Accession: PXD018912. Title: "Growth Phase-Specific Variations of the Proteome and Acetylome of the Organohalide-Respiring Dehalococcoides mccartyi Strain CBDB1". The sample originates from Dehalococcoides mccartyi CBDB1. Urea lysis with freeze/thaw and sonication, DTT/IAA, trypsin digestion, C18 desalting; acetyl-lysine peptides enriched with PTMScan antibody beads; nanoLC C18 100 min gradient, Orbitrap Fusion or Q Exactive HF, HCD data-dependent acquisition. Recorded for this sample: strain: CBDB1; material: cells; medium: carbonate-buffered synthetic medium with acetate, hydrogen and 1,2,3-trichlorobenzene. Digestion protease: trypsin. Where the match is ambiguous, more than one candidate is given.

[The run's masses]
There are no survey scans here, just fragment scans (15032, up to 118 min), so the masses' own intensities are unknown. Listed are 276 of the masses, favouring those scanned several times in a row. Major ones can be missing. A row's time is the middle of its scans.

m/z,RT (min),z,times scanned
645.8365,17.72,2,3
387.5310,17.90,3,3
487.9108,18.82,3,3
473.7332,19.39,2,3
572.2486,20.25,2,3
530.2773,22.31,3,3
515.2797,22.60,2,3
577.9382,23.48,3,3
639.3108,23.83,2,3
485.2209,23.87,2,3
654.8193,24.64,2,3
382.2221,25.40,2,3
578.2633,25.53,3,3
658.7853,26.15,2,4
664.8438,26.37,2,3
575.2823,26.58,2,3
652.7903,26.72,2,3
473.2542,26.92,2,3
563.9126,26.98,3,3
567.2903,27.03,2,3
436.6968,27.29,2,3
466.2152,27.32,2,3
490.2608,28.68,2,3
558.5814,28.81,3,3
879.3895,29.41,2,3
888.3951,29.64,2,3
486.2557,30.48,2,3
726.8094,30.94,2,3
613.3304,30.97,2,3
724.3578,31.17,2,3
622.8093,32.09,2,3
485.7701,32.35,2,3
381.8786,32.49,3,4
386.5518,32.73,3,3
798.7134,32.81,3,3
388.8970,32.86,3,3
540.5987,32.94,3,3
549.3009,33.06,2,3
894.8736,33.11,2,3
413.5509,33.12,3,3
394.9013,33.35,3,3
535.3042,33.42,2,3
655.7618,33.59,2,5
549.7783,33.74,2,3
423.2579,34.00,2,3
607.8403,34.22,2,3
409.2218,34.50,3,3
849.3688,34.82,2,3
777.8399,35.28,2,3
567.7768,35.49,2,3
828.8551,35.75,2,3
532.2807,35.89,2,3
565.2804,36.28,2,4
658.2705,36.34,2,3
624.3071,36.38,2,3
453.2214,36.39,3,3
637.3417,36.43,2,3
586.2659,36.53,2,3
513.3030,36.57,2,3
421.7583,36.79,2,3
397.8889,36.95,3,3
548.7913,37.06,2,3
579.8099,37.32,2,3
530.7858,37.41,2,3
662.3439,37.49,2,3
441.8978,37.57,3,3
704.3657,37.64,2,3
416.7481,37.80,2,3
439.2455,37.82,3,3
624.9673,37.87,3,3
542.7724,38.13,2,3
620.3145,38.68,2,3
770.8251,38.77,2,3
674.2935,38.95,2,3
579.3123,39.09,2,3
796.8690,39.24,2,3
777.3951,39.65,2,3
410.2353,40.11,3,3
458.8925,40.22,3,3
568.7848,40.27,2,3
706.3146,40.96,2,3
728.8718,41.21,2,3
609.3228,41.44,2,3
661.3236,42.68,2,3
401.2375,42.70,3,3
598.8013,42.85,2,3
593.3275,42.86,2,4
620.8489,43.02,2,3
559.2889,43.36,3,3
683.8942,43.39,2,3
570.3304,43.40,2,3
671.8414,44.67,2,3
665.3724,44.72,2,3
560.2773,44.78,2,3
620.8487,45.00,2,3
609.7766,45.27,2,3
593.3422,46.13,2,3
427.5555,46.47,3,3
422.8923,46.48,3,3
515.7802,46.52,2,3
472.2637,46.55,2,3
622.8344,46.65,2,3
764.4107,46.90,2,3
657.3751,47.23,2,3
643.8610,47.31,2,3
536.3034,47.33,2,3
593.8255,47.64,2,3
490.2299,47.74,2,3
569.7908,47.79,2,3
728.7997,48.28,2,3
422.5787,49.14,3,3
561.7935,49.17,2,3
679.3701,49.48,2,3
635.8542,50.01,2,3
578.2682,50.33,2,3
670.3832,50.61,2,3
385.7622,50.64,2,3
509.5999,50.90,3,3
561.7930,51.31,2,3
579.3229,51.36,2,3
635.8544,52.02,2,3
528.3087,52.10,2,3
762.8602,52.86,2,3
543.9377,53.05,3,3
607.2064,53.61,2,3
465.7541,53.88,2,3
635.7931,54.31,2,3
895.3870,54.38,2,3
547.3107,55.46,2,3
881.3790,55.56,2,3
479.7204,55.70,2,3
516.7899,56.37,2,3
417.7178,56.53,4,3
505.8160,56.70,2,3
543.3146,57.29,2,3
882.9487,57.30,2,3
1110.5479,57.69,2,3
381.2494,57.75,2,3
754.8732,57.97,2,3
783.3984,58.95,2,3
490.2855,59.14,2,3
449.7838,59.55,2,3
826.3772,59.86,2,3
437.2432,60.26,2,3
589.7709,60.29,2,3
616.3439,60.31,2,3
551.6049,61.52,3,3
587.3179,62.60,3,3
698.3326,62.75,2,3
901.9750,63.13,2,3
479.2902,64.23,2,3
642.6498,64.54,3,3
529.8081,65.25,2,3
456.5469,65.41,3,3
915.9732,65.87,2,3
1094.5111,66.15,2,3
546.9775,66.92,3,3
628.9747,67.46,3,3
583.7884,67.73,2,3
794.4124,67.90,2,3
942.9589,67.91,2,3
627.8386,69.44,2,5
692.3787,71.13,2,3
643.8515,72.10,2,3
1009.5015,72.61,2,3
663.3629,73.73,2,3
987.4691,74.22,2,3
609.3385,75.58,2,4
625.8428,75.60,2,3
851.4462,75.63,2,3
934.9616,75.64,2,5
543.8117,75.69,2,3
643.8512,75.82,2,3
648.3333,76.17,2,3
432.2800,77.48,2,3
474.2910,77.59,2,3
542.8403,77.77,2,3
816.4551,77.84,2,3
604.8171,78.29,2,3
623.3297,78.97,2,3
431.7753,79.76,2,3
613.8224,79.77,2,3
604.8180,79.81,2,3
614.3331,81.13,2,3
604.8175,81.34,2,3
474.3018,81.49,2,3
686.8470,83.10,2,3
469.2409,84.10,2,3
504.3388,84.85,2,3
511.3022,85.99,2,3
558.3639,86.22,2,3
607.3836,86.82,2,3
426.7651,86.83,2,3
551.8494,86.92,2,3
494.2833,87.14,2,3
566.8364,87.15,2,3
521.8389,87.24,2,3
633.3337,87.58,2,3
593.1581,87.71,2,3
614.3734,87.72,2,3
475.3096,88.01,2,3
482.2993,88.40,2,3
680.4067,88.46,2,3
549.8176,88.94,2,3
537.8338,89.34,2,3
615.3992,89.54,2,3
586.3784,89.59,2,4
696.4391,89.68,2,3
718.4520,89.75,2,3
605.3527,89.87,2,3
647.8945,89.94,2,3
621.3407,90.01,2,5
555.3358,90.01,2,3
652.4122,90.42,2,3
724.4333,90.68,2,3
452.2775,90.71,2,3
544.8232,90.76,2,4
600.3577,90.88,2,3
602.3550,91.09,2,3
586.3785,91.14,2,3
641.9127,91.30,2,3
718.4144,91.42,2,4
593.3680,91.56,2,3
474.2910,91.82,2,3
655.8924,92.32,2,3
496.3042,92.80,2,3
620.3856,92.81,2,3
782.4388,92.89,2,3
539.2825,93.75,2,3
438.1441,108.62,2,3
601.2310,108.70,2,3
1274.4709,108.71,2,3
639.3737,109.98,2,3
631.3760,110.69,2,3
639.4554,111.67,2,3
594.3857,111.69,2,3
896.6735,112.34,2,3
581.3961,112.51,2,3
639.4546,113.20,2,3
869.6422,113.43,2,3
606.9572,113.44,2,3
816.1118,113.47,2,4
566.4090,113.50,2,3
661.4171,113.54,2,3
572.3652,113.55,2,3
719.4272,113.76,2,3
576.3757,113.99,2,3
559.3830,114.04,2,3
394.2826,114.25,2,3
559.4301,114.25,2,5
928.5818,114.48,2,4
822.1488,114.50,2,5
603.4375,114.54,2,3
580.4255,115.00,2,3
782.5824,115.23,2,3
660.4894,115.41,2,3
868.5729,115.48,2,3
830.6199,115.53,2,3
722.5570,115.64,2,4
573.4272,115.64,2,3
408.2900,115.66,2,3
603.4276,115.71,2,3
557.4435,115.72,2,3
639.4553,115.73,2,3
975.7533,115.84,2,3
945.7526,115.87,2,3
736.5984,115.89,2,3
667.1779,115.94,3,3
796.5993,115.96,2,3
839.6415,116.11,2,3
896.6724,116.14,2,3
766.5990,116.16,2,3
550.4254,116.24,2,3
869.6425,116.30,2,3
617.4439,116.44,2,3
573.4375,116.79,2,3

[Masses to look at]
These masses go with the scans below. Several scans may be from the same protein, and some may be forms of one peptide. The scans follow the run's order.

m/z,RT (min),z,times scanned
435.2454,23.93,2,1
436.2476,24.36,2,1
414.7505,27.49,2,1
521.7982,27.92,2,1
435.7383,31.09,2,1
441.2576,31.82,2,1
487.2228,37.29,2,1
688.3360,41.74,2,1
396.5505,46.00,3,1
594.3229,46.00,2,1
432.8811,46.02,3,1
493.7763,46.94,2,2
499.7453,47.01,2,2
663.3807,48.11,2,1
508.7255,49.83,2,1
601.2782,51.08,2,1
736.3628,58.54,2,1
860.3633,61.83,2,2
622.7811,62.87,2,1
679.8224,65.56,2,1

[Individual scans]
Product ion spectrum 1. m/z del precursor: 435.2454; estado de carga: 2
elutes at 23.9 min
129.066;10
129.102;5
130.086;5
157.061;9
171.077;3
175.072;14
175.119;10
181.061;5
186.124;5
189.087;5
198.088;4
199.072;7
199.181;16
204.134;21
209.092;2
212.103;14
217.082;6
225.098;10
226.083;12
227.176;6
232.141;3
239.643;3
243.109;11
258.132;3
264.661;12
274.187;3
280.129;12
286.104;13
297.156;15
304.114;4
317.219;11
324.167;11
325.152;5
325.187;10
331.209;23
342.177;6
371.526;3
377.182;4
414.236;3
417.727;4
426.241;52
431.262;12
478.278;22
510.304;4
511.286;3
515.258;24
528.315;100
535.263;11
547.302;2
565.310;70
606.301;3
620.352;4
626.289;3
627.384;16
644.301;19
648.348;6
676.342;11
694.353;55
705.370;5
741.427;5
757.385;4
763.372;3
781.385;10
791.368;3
Fragment ions:
129.102	y1-H2O
130.086	y1-NH3
186.124	y2-H2O
204.134	y2
212.103	int(PN)
225.098	b2-H2O
226.083	b2-NH3
243.109	b2
264.661	y5²⁺
317.219	y3
324.167	b3-H2O
325.152	b3-NH3
325.187	int(PNI)
342.177	b3
414.236	y4-NH3
426.241	prec-H2O²⁺
431.262	y4
511.286	y5-NH3
528.315	y5
535.263	b5-H2O
627.384	y6
648.348	b6-H2O
705.370	b7-H2O
741.427	y7
Assignment: QNVPNIGK
Assignment confidence: confident
Alternative assignments: none in contention
From: 2-isopropylmalate synthase (leuA, A0A916KMD5)
Probably co-isolated: SSESFGVR (2+, m/z 434.71): b2 175.072, y1 175.119, y2 274.187, b3 304.114, y3 331.209, y4 478.278, y5 565.310, y6 694.353, y7 781.385

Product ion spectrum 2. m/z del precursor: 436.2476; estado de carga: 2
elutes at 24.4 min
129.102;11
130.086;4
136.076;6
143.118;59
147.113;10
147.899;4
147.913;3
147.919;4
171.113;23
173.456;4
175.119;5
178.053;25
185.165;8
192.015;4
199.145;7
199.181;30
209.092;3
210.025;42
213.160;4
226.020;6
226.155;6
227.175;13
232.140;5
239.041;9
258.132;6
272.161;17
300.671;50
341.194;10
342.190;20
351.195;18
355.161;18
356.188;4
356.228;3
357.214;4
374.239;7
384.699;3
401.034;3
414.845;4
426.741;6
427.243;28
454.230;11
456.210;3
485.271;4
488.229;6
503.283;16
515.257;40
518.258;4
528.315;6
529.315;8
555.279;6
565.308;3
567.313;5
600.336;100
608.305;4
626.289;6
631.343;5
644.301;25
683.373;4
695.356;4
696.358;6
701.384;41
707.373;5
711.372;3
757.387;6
Fragment ions:
129.102	y1-H2O
130.086	y1-NH3
143.118	a2
147.113	y1
171.113	b2
272.161	b3
300.671	y5²⁺
342.190	y6-H2O²⁺
351.195	y6²⁺
355.161	int(PEQ)
356.228	y3-H2O
357.214	y3-NH3
374.239	y3
427.243	prec-H2O²⁺
454.230	int(PEQV)
456.210	int(TPEQ)
485.271	y4-H2O
503.283	y4
600.336	y5
608.305	b6-H2O
683.373	y6-H2O
701.384	y6
707.373	b7-H2O
Assignment: GLTPEQVK
Assignment confidence: confident
Alternative assignments: none in contention
From: Formate dehydrogenase, membrane subunit (cbdbA193, A0A916KLL5)

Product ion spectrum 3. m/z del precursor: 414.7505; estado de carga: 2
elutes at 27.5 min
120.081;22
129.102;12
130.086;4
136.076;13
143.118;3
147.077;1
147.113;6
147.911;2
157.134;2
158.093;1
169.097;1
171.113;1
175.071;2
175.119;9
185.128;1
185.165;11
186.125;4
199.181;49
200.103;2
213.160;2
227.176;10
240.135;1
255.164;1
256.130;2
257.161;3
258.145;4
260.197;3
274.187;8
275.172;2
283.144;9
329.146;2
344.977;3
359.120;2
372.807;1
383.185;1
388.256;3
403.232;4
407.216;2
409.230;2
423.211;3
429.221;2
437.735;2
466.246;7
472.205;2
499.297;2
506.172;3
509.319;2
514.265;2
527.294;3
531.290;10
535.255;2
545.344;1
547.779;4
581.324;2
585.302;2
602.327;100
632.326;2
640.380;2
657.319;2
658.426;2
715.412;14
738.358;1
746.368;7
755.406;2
Fragment ions:
157.134	int(IA-CO)
158.093	y1-NH3
175.119	y1
185.128	int(IA)
199.181	a2
200.103	int(AQ)
227.176	b2
257.161	y2-NH3
274.187	y2
329.146	int(AQE)
403.232	y3
514.265	y4-NH3
531.290	y4
585.302	y5-NH3
602.327	y5
715.412	y6
Assignment: LIAQEVR
Assignment confidence: confident
Alternative assignments: none in contention
From: 2-isopropylmalate synthase (leuA, A0A916KMD5)

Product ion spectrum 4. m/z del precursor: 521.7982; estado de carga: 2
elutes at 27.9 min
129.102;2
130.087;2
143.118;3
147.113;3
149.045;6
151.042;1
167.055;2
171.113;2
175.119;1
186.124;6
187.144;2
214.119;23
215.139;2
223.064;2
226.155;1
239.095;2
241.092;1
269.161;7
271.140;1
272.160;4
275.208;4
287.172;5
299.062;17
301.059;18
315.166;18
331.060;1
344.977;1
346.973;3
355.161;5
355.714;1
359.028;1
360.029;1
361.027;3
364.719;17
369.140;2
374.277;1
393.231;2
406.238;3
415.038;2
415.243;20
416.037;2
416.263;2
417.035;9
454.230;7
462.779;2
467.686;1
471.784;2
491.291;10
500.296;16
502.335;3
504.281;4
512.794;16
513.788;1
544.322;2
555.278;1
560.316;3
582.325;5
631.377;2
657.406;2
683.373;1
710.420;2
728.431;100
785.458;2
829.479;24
Fragment ions:
129.102	y1-H2O
130.087	y1-NH3
147.113	y1
186.124	a2
187.144	int(LT-CO)
214.119	b2
215.139	int(LT)
275.208	y2
287.172	a3
315.166	b3
355.161	int(PEQ)
355.714	y6-H2O²⁺
364.719	y6²⁺
374.277	y3
406.238	y7-H2O²⁺
415.243	y7²⁺
454.230	int(PEQV)
462.779	y8-H2O²⁺
471.784	y8²⁺
502.335	y4
512.794	prec-H2O²⁺
582.325	int(PEQVK)
631.377	y5
710.420	y6-H2O
728.431	y6
829.479	y7
Assignment: [+43.0058]-GLTPEQVKK
Assignment confidence: fairly confident
Alternative assignments: none in contention
From: Formate dehydrogenase, membrane subunit (cbdbA193, A0A916KLL5)

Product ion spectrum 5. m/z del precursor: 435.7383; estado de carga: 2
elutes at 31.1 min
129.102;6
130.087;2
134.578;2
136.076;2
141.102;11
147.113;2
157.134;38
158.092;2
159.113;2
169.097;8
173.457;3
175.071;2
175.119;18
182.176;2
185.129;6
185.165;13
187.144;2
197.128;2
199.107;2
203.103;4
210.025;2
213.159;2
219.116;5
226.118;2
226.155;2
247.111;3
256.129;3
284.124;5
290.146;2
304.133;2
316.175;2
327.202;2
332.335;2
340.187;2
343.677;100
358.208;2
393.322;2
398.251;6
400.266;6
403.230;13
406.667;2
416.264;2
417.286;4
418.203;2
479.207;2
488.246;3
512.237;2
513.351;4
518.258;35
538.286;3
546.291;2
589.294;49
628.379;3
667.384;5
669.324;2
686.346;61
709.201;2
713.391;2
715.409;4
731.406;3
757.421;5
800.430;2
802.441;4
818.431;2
Fragment ions:
141.102	int(PA-CO)
157.134	a2
158.092	y1-NH3
169.097	int(PA)
175.119	y1
185.129	b2
284.124	int(PAD)
290.146	y2
343.677	y6²⁺
403.230	y3
512.237	int(PADID)
518.258	y4
589.294	y5
669.324	y6-NH3
686.346	y6
Assignment: AIPADIDR
Assignment confidence: confident
Alternative assignments: none in contention
From: 2-isopropylmalate synthase (leuA, A0A916KMD5)

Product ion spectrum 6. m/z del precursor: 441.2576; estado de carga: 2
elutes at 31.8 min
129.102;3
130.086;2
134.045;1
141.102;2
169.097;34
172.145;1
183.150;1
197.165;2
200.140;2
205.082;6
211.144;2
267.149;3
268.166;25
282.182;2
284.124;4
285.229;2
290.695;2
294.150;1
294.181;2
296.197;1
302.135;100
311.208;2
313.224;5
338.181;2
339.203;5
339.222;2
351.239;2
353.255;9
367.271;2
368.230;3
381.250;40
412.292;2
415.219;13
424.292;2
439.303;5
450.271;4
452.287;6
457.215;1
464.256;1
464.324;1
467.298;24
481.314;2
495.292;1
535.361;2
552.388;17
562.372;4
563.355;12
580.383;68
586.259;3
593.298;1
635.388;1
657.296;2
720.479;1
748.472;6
Fragment ions:
134.045	y1
141.102	int(AP-CO)
169.097	int(AP)
172.145	a2
183.150	int(IP-CO)
200.140	b2
205.082	y2
211.144	int(IP)
268.166	int(PAV)
282.182	b6-NH3²⁺
284.124	y3-H2O
290.695	b6²⁺
302.135	y3
339.203	int(APAV)
339.222	b7²⁺
368.230	b4
381.250	int(PAVI)
415.219	y4
439.303	a5
450.271	b5-NH3
467.298	b5
552.388	a6
562.372	b6-H2O
563.355	b6-NH3
580.383	b6
720.479	a8
748.472	b8
Assignment: KAPAVIPAD
Assignment confidence: confident
Alternative assignments: none in contention
From: Formate dehydrogenase, membrane subunit (cbdbA193, A0A916KLL5)

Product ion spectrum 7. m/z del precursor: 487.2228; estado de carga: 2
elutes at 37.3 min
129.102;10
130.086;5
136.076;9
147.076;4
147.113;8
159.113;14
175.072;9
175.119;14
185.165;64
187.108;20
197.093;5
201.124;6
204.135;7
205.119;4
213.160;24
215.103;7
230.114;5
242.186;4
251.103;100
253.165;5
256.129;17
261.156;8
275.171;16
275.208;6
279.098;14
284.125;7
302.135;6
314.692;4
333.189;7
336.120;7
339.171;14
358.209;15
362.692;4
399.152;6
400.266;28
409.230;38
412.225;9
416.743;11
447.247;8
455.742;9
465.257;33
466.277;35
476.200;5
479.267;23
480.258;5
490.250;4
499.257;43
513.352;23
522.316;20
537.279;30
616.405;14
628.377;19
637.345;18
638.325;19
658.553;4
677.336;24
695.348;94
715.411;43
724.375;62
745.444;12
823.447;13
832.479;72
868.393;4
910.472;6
Fragment ions:
136.076	Imm-Y
175.119	y1
251.103	a2
279.098	b2
333.189	y3
336.120	b3
339.171	y7-H2O²⁺
480.258	y4
537.279	y5
638.325	y6
677.336	y7-H2O
695.348	y7
Assignment: DYGTGFTGR
Assignment confidence: confident
Alternative assignments: none in contention
From: Conserved domain protein (cbdbA688, A0A916KM89)

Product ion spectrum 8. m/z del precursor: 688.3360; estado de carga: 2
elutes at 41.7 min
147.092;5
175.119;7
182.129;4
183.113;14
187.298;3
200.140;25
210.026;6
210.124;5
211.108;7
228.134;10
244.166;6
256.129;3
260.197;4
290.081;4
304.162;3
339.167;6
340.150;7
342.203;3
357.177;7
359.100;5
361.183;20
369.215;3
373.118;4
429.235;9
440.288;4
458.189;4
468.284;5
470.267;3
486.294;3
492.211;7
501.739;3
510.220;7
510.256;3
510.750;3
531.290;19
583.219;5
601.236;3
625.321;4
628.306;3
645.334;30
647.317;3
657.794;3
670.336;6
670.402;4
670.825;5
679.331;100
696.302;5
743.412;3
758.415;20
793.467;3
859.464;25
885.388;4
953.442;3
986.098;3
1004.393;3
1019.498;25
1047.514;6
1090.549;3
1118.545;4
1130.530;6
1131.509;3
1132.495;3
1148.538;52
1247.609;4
Fragment ions:
175.119	y1
200.140	a2
210.124	b2-H2O
211.108	b2-NH3
228.134	b2
290.081	int(EC[+57.0215])
304.162	y2
339.167	b3-H2O
340.150	b3-NH3
357.177	b3
361.183	y3
501.739	y9-NH3²⁺
510.256	y9²⁺
531.290	y5
601.236	b5-NH3
628.306	y6-NH3
645.334	y6
679.331	prec-H2O²⁺
758.415	y7
859.464	y8
885.388	b8-NH3
1019.498	y9
1130.530	y10-H2O
1131.509	y10-NH3
1148.538	y10
1247.609	y11
Assignment: QVEC[+57.0215]TLNGIGER
Assignment confidence: confident
Alternative assignments: none in contention
From: 2-isopropylmalate synthase (leuA, A0A916KMD5)

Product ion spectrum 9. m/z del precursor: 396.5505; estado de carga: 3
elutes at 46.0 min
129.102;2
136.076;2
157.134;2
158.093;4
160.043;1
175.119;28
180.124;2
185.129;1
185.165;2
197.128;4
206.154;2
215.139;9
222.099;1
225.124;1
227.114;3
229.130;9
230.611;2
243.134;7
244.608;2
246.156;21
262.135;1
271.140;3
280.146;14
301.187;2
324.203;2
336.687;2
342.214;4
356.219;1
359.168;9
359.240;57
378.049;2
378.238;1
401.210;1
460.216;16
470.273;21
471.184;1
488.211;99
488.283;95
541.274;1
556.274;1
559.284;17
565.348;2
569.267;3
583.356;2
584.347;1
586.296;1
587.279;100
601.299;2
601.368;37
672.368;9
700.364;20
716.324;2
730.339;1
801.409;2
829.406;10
Fragment ions:
157.134	int(LA-CO)
158.093	y1-NH3
175.119	y1
180.124	y3²⁺
185.129	int(LA)
215.139	int(LE-CO)
225.124	int(LE-H2O)
227.114	b2-NH3
229.130	y2-NH3
243.134	int(LE)
244.608	b4²⁺
246.156	y2
301.187	y5²⁺
342.214	y3-NH3
356.219	int(LEL)
359.168	b3
359.240	y3
460.216	a4
470.273	y4-H2O
471.184	b4-NH3
488.211	b4
488.283	y4
559.284	a5
569.267	b5-H2O
583.356	y5-H2O
587.279	b5
601.368	y5
672.368	a6
700.364	b6
801.409	a7
829.406	b7
Assignment: SRDEVLELAR
Assignment confidence: confident
Alternative assignments: none in contention
From: 2-isopropylmalate synthase (leuA, A0A916KMD5)

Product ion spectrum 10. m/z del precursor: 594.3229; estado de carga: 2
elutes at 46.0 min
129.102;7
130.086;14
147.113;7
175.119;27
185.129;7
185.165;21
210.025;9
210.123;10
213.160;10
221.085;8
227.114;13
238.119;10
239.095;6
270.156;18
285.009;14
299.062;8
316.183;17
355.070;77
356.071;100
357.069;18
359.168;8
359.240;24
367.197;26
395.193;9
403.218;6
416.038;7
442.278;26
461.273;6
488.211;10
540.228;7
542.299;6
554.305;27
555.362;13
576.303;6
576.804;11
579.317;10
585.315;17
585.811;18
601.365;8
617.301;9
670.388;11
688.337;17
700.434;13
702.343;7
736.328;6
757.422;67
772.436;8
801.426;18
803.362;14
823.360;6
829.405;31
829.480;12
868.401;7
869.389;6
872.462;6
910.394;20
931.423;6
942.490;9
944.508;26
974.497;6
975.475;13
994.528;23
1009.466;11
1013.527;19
The same neutral mass as scan 9, at another charge and at about the same time. The peaks in common include that scan's b3, b4, b7, y1, y3 and y5.
Fragment ions:
175.119	y1
227.114	b2-NH3
359.168	b3
359.240	y3
488.211	b4
542.299	y9-NH3²⁺
585.315	prec-H2O²⁺
585.811	prec-NH3²⁺
601.365	y5
700.434	y6
829.405	b7
829.480	y7
942.490	b8
944.508	y8
1013.527	b9
Assignment: SRDEVLELAR
Assignment confidence: confident
Alternative assignments: none in contention
From: 2-isopropylmalate synthase (leuA, A0A916KMD5)

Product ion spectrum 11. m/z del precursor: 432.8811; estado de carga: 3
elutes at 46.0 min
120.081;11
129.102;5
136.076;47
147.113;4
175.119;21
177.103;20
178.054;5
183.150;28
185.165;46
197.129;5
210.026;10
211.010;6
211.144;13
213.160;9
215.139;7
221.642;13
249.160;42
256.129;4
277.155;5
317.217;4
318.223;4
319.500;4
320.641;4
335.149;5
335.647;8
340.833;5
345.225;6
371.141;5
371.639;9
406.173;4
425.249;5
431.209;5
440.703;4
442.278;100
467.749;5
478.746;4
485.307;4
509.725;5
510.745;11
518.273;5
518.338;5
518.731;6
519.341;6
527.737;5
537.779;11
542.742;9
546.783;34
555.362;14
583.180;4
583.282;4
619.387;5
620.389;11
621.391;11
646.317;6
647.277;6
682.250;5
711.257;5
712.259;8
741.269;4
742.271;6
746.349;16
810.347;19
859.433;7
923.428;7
Fragment ions:
129.102	y1-H2O
136.076	Imm-Y
147.113	y1
249.160	a2
277.155	b2
340.833	y8³⁺
431.209	y3
478.746	y8-CH4SO²⁺
510.745	y8²⁺
583.282	y5-CH4SO
647.277	y5
746.349	y6-CH4SO
810.347	y6
859.433	y7-CH4SO
923.428	y7
Assignment: YLPLYTDHM[+15.9949]K
Assignment confidence: confident
Alternative assignments: none in contention
From: Formate dehydrogenase, membrane subunit (cbdbA193, A0A916KLL5)

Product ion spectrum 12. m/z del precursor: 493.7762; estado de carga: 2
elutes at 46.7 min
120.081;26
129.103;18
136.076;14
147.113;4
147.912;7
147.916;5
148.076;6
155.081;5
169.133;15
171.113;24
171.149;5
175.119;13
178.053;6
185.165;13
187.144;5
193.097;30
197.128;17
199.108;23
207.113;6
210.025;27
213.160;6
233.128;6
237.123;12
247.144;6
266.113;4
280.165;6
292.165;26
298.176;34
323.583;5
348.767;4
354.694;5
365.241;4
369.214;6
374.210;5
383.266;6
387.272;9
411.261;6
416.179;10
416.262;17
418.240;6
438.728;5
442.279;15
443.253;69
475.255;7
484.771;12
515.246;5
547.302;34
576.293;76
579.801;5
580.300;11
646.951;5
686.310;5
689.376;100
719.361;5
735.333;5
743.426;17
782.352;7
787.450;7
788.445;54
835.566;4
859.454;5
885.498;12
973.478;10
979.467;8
Fragment ions:
169.133	int(PV-CO)
171.113	a2
175.119	y1
185.165	int(VI-CO)
197.128	int(PV)
199.108	b2
213.160	int(VI)
280.165	b3-H2O
298.176	b3
383.266	a4
411.261	b4
416.262	y4
443.253	y8²⁺
484.771	prec-H2O²⁺
576.293	y5
689.376	y6
788.445	y7
885.498	y8
Assignment: TPVIC[+57.0215]GLAR
Assignment confidence: confident
Alternative assignments: none in contention
From: 2-isopropylmalate synthase (leuA, A0A916KMD5)

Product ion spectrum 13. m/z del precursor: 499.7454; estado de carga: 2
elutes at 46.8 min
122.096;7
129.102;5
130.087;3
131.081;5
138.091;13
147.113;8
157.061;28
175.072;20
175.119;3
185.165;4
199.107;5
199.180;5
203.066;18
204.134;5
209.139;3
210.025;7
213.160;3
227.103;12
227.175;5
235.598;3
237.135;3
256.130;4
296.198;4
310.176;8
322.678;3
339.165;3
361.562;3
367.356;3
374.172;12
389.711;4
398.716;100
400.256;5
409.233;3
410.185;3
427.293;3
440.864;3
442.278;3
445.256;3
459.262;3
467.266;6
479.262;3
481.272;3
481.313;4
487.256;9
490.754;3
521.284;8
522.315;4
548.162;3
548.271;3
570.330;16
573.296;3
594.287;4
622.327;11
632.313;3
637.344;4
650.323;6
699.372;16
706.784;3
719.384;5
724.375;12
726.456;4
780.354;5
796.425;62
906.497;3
Fragment ions:
129.102	y1-H2O
130.087	y1-NH3
147.113	y1
175.072	a2
199.107	int(PE-CO)
203.066	b2
227.103	int(PE)
310.176	y2
374.172	int(PEF)
389.711	y6-H2O²⁺
398.716	y6²⁺
487.256	int(PEFL)
570.330	y4
650.323	int(PEFLY)
699.372	y5
796.425	y6
Assignment: SDPEFLYK
Assignment confidence: confident
Alternative assignments: none in contention
From: 2-isopropylmalate synthase (leuA, A0A916KMD5)

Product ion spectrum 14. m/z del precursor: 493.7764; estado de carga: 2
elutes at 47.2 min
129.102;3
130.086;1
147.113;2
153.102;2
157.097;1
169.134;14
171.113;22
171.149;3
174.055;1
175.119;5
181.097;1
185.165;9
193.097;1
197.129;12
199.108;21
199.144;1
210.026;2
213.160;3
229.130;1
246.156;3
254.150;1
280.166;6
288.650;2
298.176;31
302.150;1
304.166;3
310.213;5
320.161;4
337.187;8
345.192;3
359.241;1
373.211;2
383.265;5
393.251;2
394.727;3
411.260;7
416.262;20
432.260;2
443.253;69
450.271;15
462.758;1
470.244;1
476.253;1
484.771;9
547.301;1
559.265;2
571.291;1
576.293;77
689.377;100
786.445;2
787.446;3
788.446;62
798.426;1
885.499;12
Same precursor as scan 12. Recurring here: scan 12's b4, y1, y4, y5, y6, y7, y8 and y8²⁺.
Fragment ions:
169.134	int(PV-CO)
171.113	a2
175.119	y1
181.097	b2-H2O
185.165	int(VI-CO)
197.129	int(PV)
199.108	b2
213.160	int(VI)
229.130	y2-NH3
246.156	y2
280.166	b3-H2O
288.650	y5²⁺
298.176	b3
310.213	int(PVI)
345.192	y6²⁺
359.241	y3
383.265	a4
393.251	b4-H2O
394.727	y7²⁺
411.260	b4
416.262	y4
443.253	y8²⁺
470.244	int(PVIC[+57.0215])
484.771	prec-H2O²⁺
559.265	y5-NH3
571.291	b5
576.293	y5
689.377	y6
788.446	y7
885.499	y8
Assignment: TPVIC[+57.0215]GLAR
Assignment confidence: confident
Alternative assignments: none in contention
From: 2-isopropylmalate synthase (leuA, A0A916KMD5)

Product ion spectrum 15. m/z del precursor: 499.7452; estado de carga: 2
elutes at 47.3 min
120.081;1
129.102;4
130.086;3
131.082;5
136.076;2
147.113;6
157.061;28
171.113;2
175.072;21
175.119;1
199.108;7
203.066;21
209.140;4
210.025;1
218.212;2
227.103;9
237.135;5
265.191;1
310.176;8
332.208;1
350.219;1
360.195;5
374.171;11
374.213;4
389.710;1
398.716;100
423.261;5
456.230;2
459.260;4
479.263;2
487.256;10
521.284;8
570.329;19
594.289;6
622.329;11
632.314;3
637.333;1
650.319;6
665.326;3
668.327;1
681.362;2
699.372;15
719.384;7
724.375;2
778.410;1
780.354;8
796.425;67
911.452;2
Same precursor as scan 13. Shared peaks include that scan's b2, y1, y2, y4, y5, y6 and y6²⁺.
Fragment ions:
120.081	Imm-F
129.102	y1-H2O
130.086	y1-NH3
136.076	Imm-Y
147.113	y1
175.072	a2
199.108	int(PE-CO)
203.066	b2
227.103	int(PE)
310.176	y2
374.171	int(PEF)
389.710	y6-H2O²⁺
398.716	y6²⁺
423.261	y3
456.230	y7²⁺
487.256	int(PEFL)
570.329	y4
650.319	int(PEFLY)
681.362	y5-H2O
699.372	y5
778.410	y6-H2O
796.425	y6
911.452	y7
Assignment: SDPEFLYK
Assignment confidence: confident
Alternative assignments: none in contention
From: 2-isopropylmalate synthase (leuA, A0A916KMD5)
Probably co-isolated: HVLEDADPTFAQR (3+, m/z 500.25): y1 175.119, b2 237.135, b3 350.219, y3 374.213, b4 479.263, y4 521.284, b5 594.289, y5 622.329, b6 665.326, y6 719.384, b7 780.354

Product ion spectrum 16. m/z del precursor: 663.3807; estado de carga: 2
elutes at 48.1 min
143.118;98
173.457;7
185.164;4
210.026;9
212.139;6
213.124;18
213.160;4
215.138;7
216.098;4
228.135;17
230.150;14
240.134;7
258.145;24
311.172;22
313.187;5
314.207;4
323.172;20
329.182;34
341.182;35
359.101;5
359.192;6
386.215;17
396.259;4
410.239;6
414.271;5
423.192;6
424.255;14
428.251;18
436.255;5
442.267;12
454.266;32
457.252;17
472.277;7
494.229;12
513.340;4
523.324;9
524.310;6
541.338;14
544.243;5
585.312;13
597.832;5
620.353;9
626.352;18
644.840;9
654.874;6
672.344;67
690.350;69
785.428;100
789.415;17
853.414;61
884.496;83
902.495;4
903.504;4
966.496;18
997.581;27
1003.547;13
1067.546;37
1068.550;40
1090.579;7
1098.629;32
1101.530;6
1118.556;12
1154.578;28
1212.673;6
Fragment ions:
185.164	int(LV-CO)
213.160	int(LV)
215.138	int(TL)
216.098	int(NT)
228.135	b2
311.172	b3-H2O
314.207	int(TLV)
329.182	b3
386.215	y3
414.271	a4
424.255	b4-H2O
428.251	int(NTLV)
442.267	b4
457.252	y4
513.340	a5
523.324	b5-H2O
524.310	b5-NH3
541.338	b5
585.312	y5
597.832	y11-H2O²⁺
654.874	prec-NH3²⁺
672.344	y6
785.428	y7
884.496	y8
997.581	y9
1098.629	y10
1212.673	y11
Assignment: INTLVISQAPNR
Assignment confidence: confident
Alternative assignments: none in contention
From: Formate dehydrogenase, membrane subunit (cbdbA193, A0A916KLL5)

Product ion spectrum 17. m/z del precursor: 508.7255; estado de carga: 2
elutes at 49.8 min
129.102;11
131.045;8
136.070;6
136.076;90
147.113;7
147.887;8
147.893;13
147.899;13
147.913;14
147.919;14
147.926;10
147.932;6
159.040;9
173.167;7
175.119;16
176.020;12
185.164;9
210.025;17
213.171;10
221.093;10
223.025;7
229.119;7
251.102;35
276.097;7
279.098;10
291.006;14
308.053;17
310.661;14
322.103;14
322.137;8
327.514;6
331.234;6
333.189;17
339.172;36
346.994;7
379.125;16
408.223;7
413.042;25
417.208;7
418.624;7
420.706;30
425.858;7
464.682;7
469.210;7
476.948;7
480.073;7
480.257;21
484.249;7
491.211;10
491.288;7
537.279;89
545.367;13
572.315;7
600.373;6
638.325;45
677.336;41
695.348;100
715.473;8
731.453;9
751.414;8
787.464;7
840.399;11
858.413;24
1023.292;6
Relative to scan 7, this peptide measures about 43.01 Da heavier. Recurring here: scan 7's y1, y3, y4, y5, y6 and y7. Shifted by that mass: scan 7's b2 to 322.103, b3 to 379.125.
Fragment ions:
131.045	a1
136.076	Imm-Y
159.040	b1
175.119	y1
221.093	int(YG)
310.661	y6-H2O²⁺
322.103	b2
333.189	y3
339.172	y7-H2O²⁺
379.125	b3
420.706	y8-H2O²⁺
480.257	y4
537.279	y5
638.325	y6
677.336	y7-H2O
695.348	y7
840.399	y8-H2O
858.413	y8
Assignment: [+43.0058]-DYGTGFTGR
Assignment confidence: fairly confident
Alternative assignments: none in contention
From: Conserved domain protein (cbdbA688, A0A916KM89)

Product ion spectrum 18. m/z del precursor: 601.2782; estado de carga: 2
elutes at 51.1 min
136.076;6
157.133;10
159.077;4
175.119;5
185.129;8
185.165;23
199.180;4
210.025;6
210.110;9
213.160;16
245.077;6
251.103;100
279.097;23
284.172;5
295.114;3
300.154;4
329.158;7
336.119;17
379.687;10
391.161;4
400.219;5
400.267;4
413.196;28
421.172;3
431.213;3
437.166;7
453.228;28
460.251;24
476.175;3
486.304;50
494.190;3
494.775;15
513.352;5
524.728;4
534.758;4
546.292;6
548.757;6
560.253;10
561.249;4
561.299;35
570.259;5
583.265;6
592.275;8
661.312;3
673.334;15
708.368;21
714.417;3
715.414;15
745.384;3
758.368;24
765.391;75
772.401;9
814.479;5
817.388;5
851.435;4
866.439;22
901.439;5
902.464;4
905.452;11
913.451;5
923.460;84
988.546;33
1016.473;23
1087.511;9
Compared with scan 7, this peptide measures about 228.11 Da heavier. Recurring here: scan 7's b2 and b3. Moved by the same mass: that scan's y3 to 561.299 (y5 here), y4 to 708.368 (y6 here), y5 to 765.391 (y7 here), y6 to 866.439 (y8 here), y7 to 923.460 (y9 here).
Fragment ions:
136.076	Imm-Y
159.077	int(GT)
251.103	a2
279.097	b2
336.119	b3
437.166	b4
453.228	y9-H2O²⁺
460.251	y4
476.175	b5-H2O
494.190	b5
534.758	y10-H2O²⁺
561.299	y5
592.275	prec-H2O²⁺
708.368	y6
765.391	y7
866.439	y8
905.452	y9-H2O
923.460	y9
Assignment: DYGTGFTGREV
Assignment confidence: confident
Alternative assignments: none in contention
From: Conserved domain protein (cbdbA688, A0A916KM89)

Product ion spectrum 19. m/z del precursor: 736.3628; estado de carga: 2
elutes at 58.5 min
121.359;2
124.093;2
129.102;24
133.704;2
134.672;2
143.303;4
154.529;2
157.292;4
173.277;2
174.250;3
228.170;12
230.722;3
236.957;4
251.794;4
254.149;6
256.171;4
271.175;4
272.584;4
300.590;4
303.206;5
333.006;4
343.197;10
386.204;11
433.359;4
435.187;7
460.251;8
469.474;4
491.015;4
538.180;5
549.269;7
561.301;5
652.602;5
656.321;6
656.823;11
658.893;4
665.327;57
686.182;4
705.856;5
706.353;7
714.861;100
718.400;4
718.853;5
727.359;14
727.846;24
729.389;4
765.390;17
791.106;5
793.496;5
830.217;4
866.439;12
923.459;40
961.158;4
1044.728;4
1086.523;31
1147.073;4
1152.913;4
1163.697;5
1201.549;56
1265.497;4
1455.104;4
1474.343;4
Relative to scan 18, this peptide measures about 270.17 Da heavier. Recurring here: scan 18's y4, y5, y7, y8 and y9. Moved by the same mass: scan 18's b2 to 549.269 (b4 here).
Fragment ions:
254.149	b2-NH3
271.175	b2
386.204	b3
460.251	y4
549.269	b4
561.301	y5
656.321	y12-H2O²⁺
665.327	y12²⁺
727.359	prec-H2O²⁺
727.846	prec-NH3²⁺
765.390	y7
866.439	y8
923.459	y9
1086.523	y10
1201.549	y11
Assignment: [+43.0058]-VKDYGTGFTGREV
Assignment confidence: fairly confident
Alternative assignments: none in contention
From: Conserved domain protein (cbdbA688, A0A916KM89)

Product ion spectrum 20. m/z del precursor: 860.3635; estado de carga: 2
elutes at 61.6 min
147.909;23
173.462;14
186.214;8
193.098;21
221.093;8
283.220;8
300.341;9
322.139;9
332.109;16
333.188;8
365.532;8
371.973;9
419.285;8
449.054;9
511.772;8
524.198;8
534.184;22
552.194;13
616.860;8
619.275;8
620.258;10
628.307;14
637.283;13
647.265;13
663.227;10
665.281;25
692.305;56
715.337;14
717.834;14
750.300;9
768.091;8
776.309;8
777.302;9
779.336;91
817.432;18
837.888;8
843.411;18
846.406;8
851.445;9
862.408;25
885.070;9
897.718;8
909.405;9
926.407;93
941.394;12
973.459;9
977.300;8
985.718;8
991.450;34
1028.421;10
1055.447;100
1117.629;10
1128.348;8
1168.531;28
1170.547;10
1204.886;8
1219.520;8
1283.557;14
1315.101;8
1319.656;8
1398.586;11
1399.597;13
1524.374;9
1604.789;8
Fragment ions:
193.098	a2
221.093	b2
322.139	b3
332.109	int(TDD)
333.188	y3
524.198	a5
534.184	b5-H2O
552.194	b5
628.307	y6-CH4SO
637.283	a6
647.265	b6-H2O
665.281	b6
692.305	y6
715.337	y7-CH4SO
776.309	b7-H2O
779.336	y7
862.408	y8-CH4SO
926.407	y8
941.394	b8
991.450	y9-CH4SO
1028.421	b9
1055.447	y9
1168.531	y10
1283.557	y11
1398.586	y12
1399.597	y12 iso1
Assignment: GYTDDIEFSPM[+15.9949]DASR
Assignment confidence: confident
Alternative assignments: none in contention
From: 2-isopropylmalate synthase (leuA, A0A916KMD5)

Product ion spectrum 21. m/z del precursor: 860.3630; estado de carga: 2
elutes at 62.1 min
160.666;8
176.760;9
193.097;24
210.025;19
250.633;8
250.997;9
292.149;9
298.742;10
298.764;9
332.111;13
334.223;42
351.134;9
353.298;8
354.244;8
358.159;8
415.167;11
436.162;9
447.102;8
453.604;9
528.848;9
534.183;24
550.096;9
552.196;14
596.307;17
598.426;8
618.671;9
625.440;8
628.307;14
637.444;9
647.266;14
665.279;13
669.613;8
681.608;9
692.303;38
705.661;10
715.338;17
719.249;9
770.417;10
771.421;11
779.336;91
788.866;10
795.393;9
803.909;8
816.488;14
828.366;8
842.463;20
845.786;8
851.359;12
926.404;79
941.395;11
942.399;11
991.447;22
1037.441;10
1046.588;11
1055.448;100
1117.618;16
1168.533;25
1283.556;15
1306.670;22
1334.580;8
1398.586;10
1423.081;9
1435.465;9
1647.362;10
The same precursor as scan 20. Shared peaks include that scan's b8, y6, y7, y8, y9, y10, y11 and y12.
Fragment ions:
193.097	a2
332.111	int(TDD)
358.159	int(DIE)
534.183	b5-H2O
552.196	b5
628.307	y6-CH4SO
647.266	b6-H2O
665.279	b6
692.303	y6
715.338	y7-CH4SO
779.336	y7
828.366	prec-CH4SO²⁺
851.359	prec-H2O²⁺
926.404	y8
941.395	b8
942.399	b8 iso1
991.447	y9-CH4SO
1037.441	y9-H2O
1055.448	y9
1168.533	y10
1283.556	y11
1334.580	y12-CH4SO
1398.586	y12
Assignment: GYTDDIEFSPM[+15.9949]DASR
Assignment confidence: confident
Alternative assignments: none in contention
From: 2-isopropylmalate synthase (leuA, A0A916KMD5)

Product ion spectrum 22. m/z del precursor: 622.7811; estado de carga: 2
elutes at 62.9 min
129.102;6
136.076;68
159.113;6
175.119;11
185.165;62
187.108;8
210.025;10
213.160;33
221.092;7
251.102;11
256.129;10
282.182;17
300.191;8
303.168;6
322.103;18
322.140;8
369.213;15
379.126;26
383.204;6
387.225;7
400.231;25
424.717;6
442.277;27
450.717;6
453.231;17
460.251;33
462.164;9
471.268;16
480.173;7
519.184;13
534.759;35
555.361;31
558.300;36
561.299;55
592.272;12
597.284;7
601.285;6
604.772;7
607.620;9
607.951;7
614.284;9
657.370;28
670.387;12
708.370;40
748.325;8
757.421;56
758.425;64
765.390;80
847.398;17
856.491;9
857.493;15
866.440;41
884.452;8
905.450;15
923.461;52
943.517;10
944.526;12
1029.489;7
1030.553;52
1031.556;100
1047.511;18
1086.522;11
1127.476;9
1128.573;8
Against scan 18, this peptide measures about 43.01 Da heavier. Recurring here: that scan's y4, y5, y6, y7, y8 and y9. Moved by the same mass: scan 18's b2 to 322.103, b3 to 379.126, b4 to 480.173.
Fragment ions:
136.076	Imm-Y
322.103	b2
322.140	int(YGT)
379.126	b3
424.717	y8-H2O²⁺
453.231	y9-H2O²⁺
460.251	y4
462.164	b4-H2O
480.173	b4
519.184	b5-H2O
534.759	y10-H2O²⁺
561.299	y5
708.370	y6
765.390	y7
866.440	y8
905.450	y9-H2O
923.461	y9
1086.522	y10
1127.476	b10
Assignment: [+43.0058]-DYGTGFTGREV
Assignment confidence: fairly confident
Alternative assignments: none in contention
From: Conserved domain protein (cbdbA688, A0A916KM89)

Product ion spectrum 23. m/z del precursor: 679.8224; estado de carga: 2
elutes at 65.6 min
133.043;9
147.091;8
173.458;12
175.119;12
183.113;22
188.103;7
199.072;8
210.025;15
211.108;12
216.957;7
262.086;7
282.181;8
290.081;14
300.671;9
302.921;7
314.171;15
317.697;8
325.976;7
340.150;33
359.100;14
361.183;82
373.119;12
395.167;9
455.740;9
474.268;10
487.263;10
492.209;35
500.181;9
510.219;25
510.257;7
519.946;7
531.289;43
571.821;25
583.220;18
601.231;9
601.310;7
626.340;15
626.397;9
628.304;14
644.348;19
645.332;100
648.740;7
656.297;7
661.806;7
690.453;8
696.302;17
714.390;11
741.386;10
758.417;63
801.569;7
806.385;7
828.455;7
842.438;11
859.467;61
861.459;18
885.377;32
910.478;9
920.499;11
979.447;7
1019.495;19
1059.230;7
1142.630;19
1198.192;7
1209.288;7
Compared with scan 8, the neutral mass is about 17.03 Da lighter. Shared peaks include that scan's y1, y3, y5, y6, y7, y8 and y9. Moved by the same mass: that scan's b2 to 211.108, b3 to 340.150.
Fragment ions:
133.043	Imm-C(cam)
175.119	y1
183.113	a2
211.108	b2
262.086	int(C[+57.0215]T)
290.081	int(EC[+57.0215])
340.150	b3
361.183	y3
474.268	y4
500.181	b4
531.289	y5
583.220	b5-H2O
601.231	b5
628.304	y6-NH3
645.332	y6
696.302	b6-H2O
741.386	y7-NH3
758.417	y7
842.438	y8-NH3
859.467	y8
885.377	b8
1019.495	y9
Assignment: [-17.0265]-QVEC[+57.0215]TLNGIGER
Assignment confidence: confident
Alternative assignments: none in contention
From: 2-isopropylmalate synthase (leuA, A0A916KMD5)

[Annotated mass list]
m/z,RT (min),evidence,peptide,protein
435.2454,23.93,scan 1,QNVPNIGK,leuA
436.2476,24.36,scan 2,GLTPEQVK,cbdbA193
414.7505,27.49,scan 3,LIAQEVR,leuA
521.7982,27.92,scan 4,[+43.0058]-GLTPEQVKK,cbdbA193
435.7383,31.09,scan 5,AIPADIDR,leuA
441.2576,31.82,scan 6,KAPAVIPAD,cbdbA193
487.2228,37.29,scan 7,DYGTGFTGR,cbdbA688
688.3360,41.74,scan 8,QVEC[+57.0215]TLNGIGER,leuA
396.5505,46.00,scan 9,SRDEVLELAR,leuA
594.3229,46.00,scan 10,SRDEVLELAR,leuA
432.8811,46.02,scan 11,YLPLYTDHM[+15.9949]K,cbdbA193
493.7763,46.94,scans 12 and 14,TPVIC[+57.0215]GLAR,leuA
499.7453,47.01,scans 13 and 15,SDPEFLYK,leuA
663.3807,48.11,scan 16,INTLVISQAPNR,cbdbA193
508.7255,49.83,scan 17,[+43.0058]-DYGTGFTGR,cbdbA688
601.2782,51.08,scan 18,DYGTGFTGREV,cbdbA688
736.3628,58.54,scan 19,[+43.0058]-VKDYGTGFTGREV,cbdbA688
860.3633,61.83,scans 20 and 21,GYTDDIEFSPM[+15.9949]DASR,leuA
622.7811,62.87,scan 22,[+43.0058]-DYGTGFTGREV,cbdbA688
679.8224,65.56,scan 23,[-17.0265]-QVEC[+57.0215]TLNGIGER,leuA

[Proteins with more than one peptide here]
- Scans 1, 3, 5, 8, 9, 10, 12, 13, 14, 15, 20, 21 and 23: 8 peptides of 2-isopropylmalate synthase (leuA, A0A916KMD5). These scans cover residues 59-82, 113-122, 130-152, 188-195 and 223-234 of its 505 residues.
- Scans 2, 4, 6, 11 and 16: 5 peptides of Formate dehydrogenase, membrane subunit (cbdbA193, A0A916KLL5). These scans cover residues 335-346 and 377-403 of its 403 residues.
- Scans 7, 17, 18, 19 and 22: 3 peptides of Conserved domain protein (cbdbA688, A0A916KM89). These scans cover residues 116-128 of its 128 residues.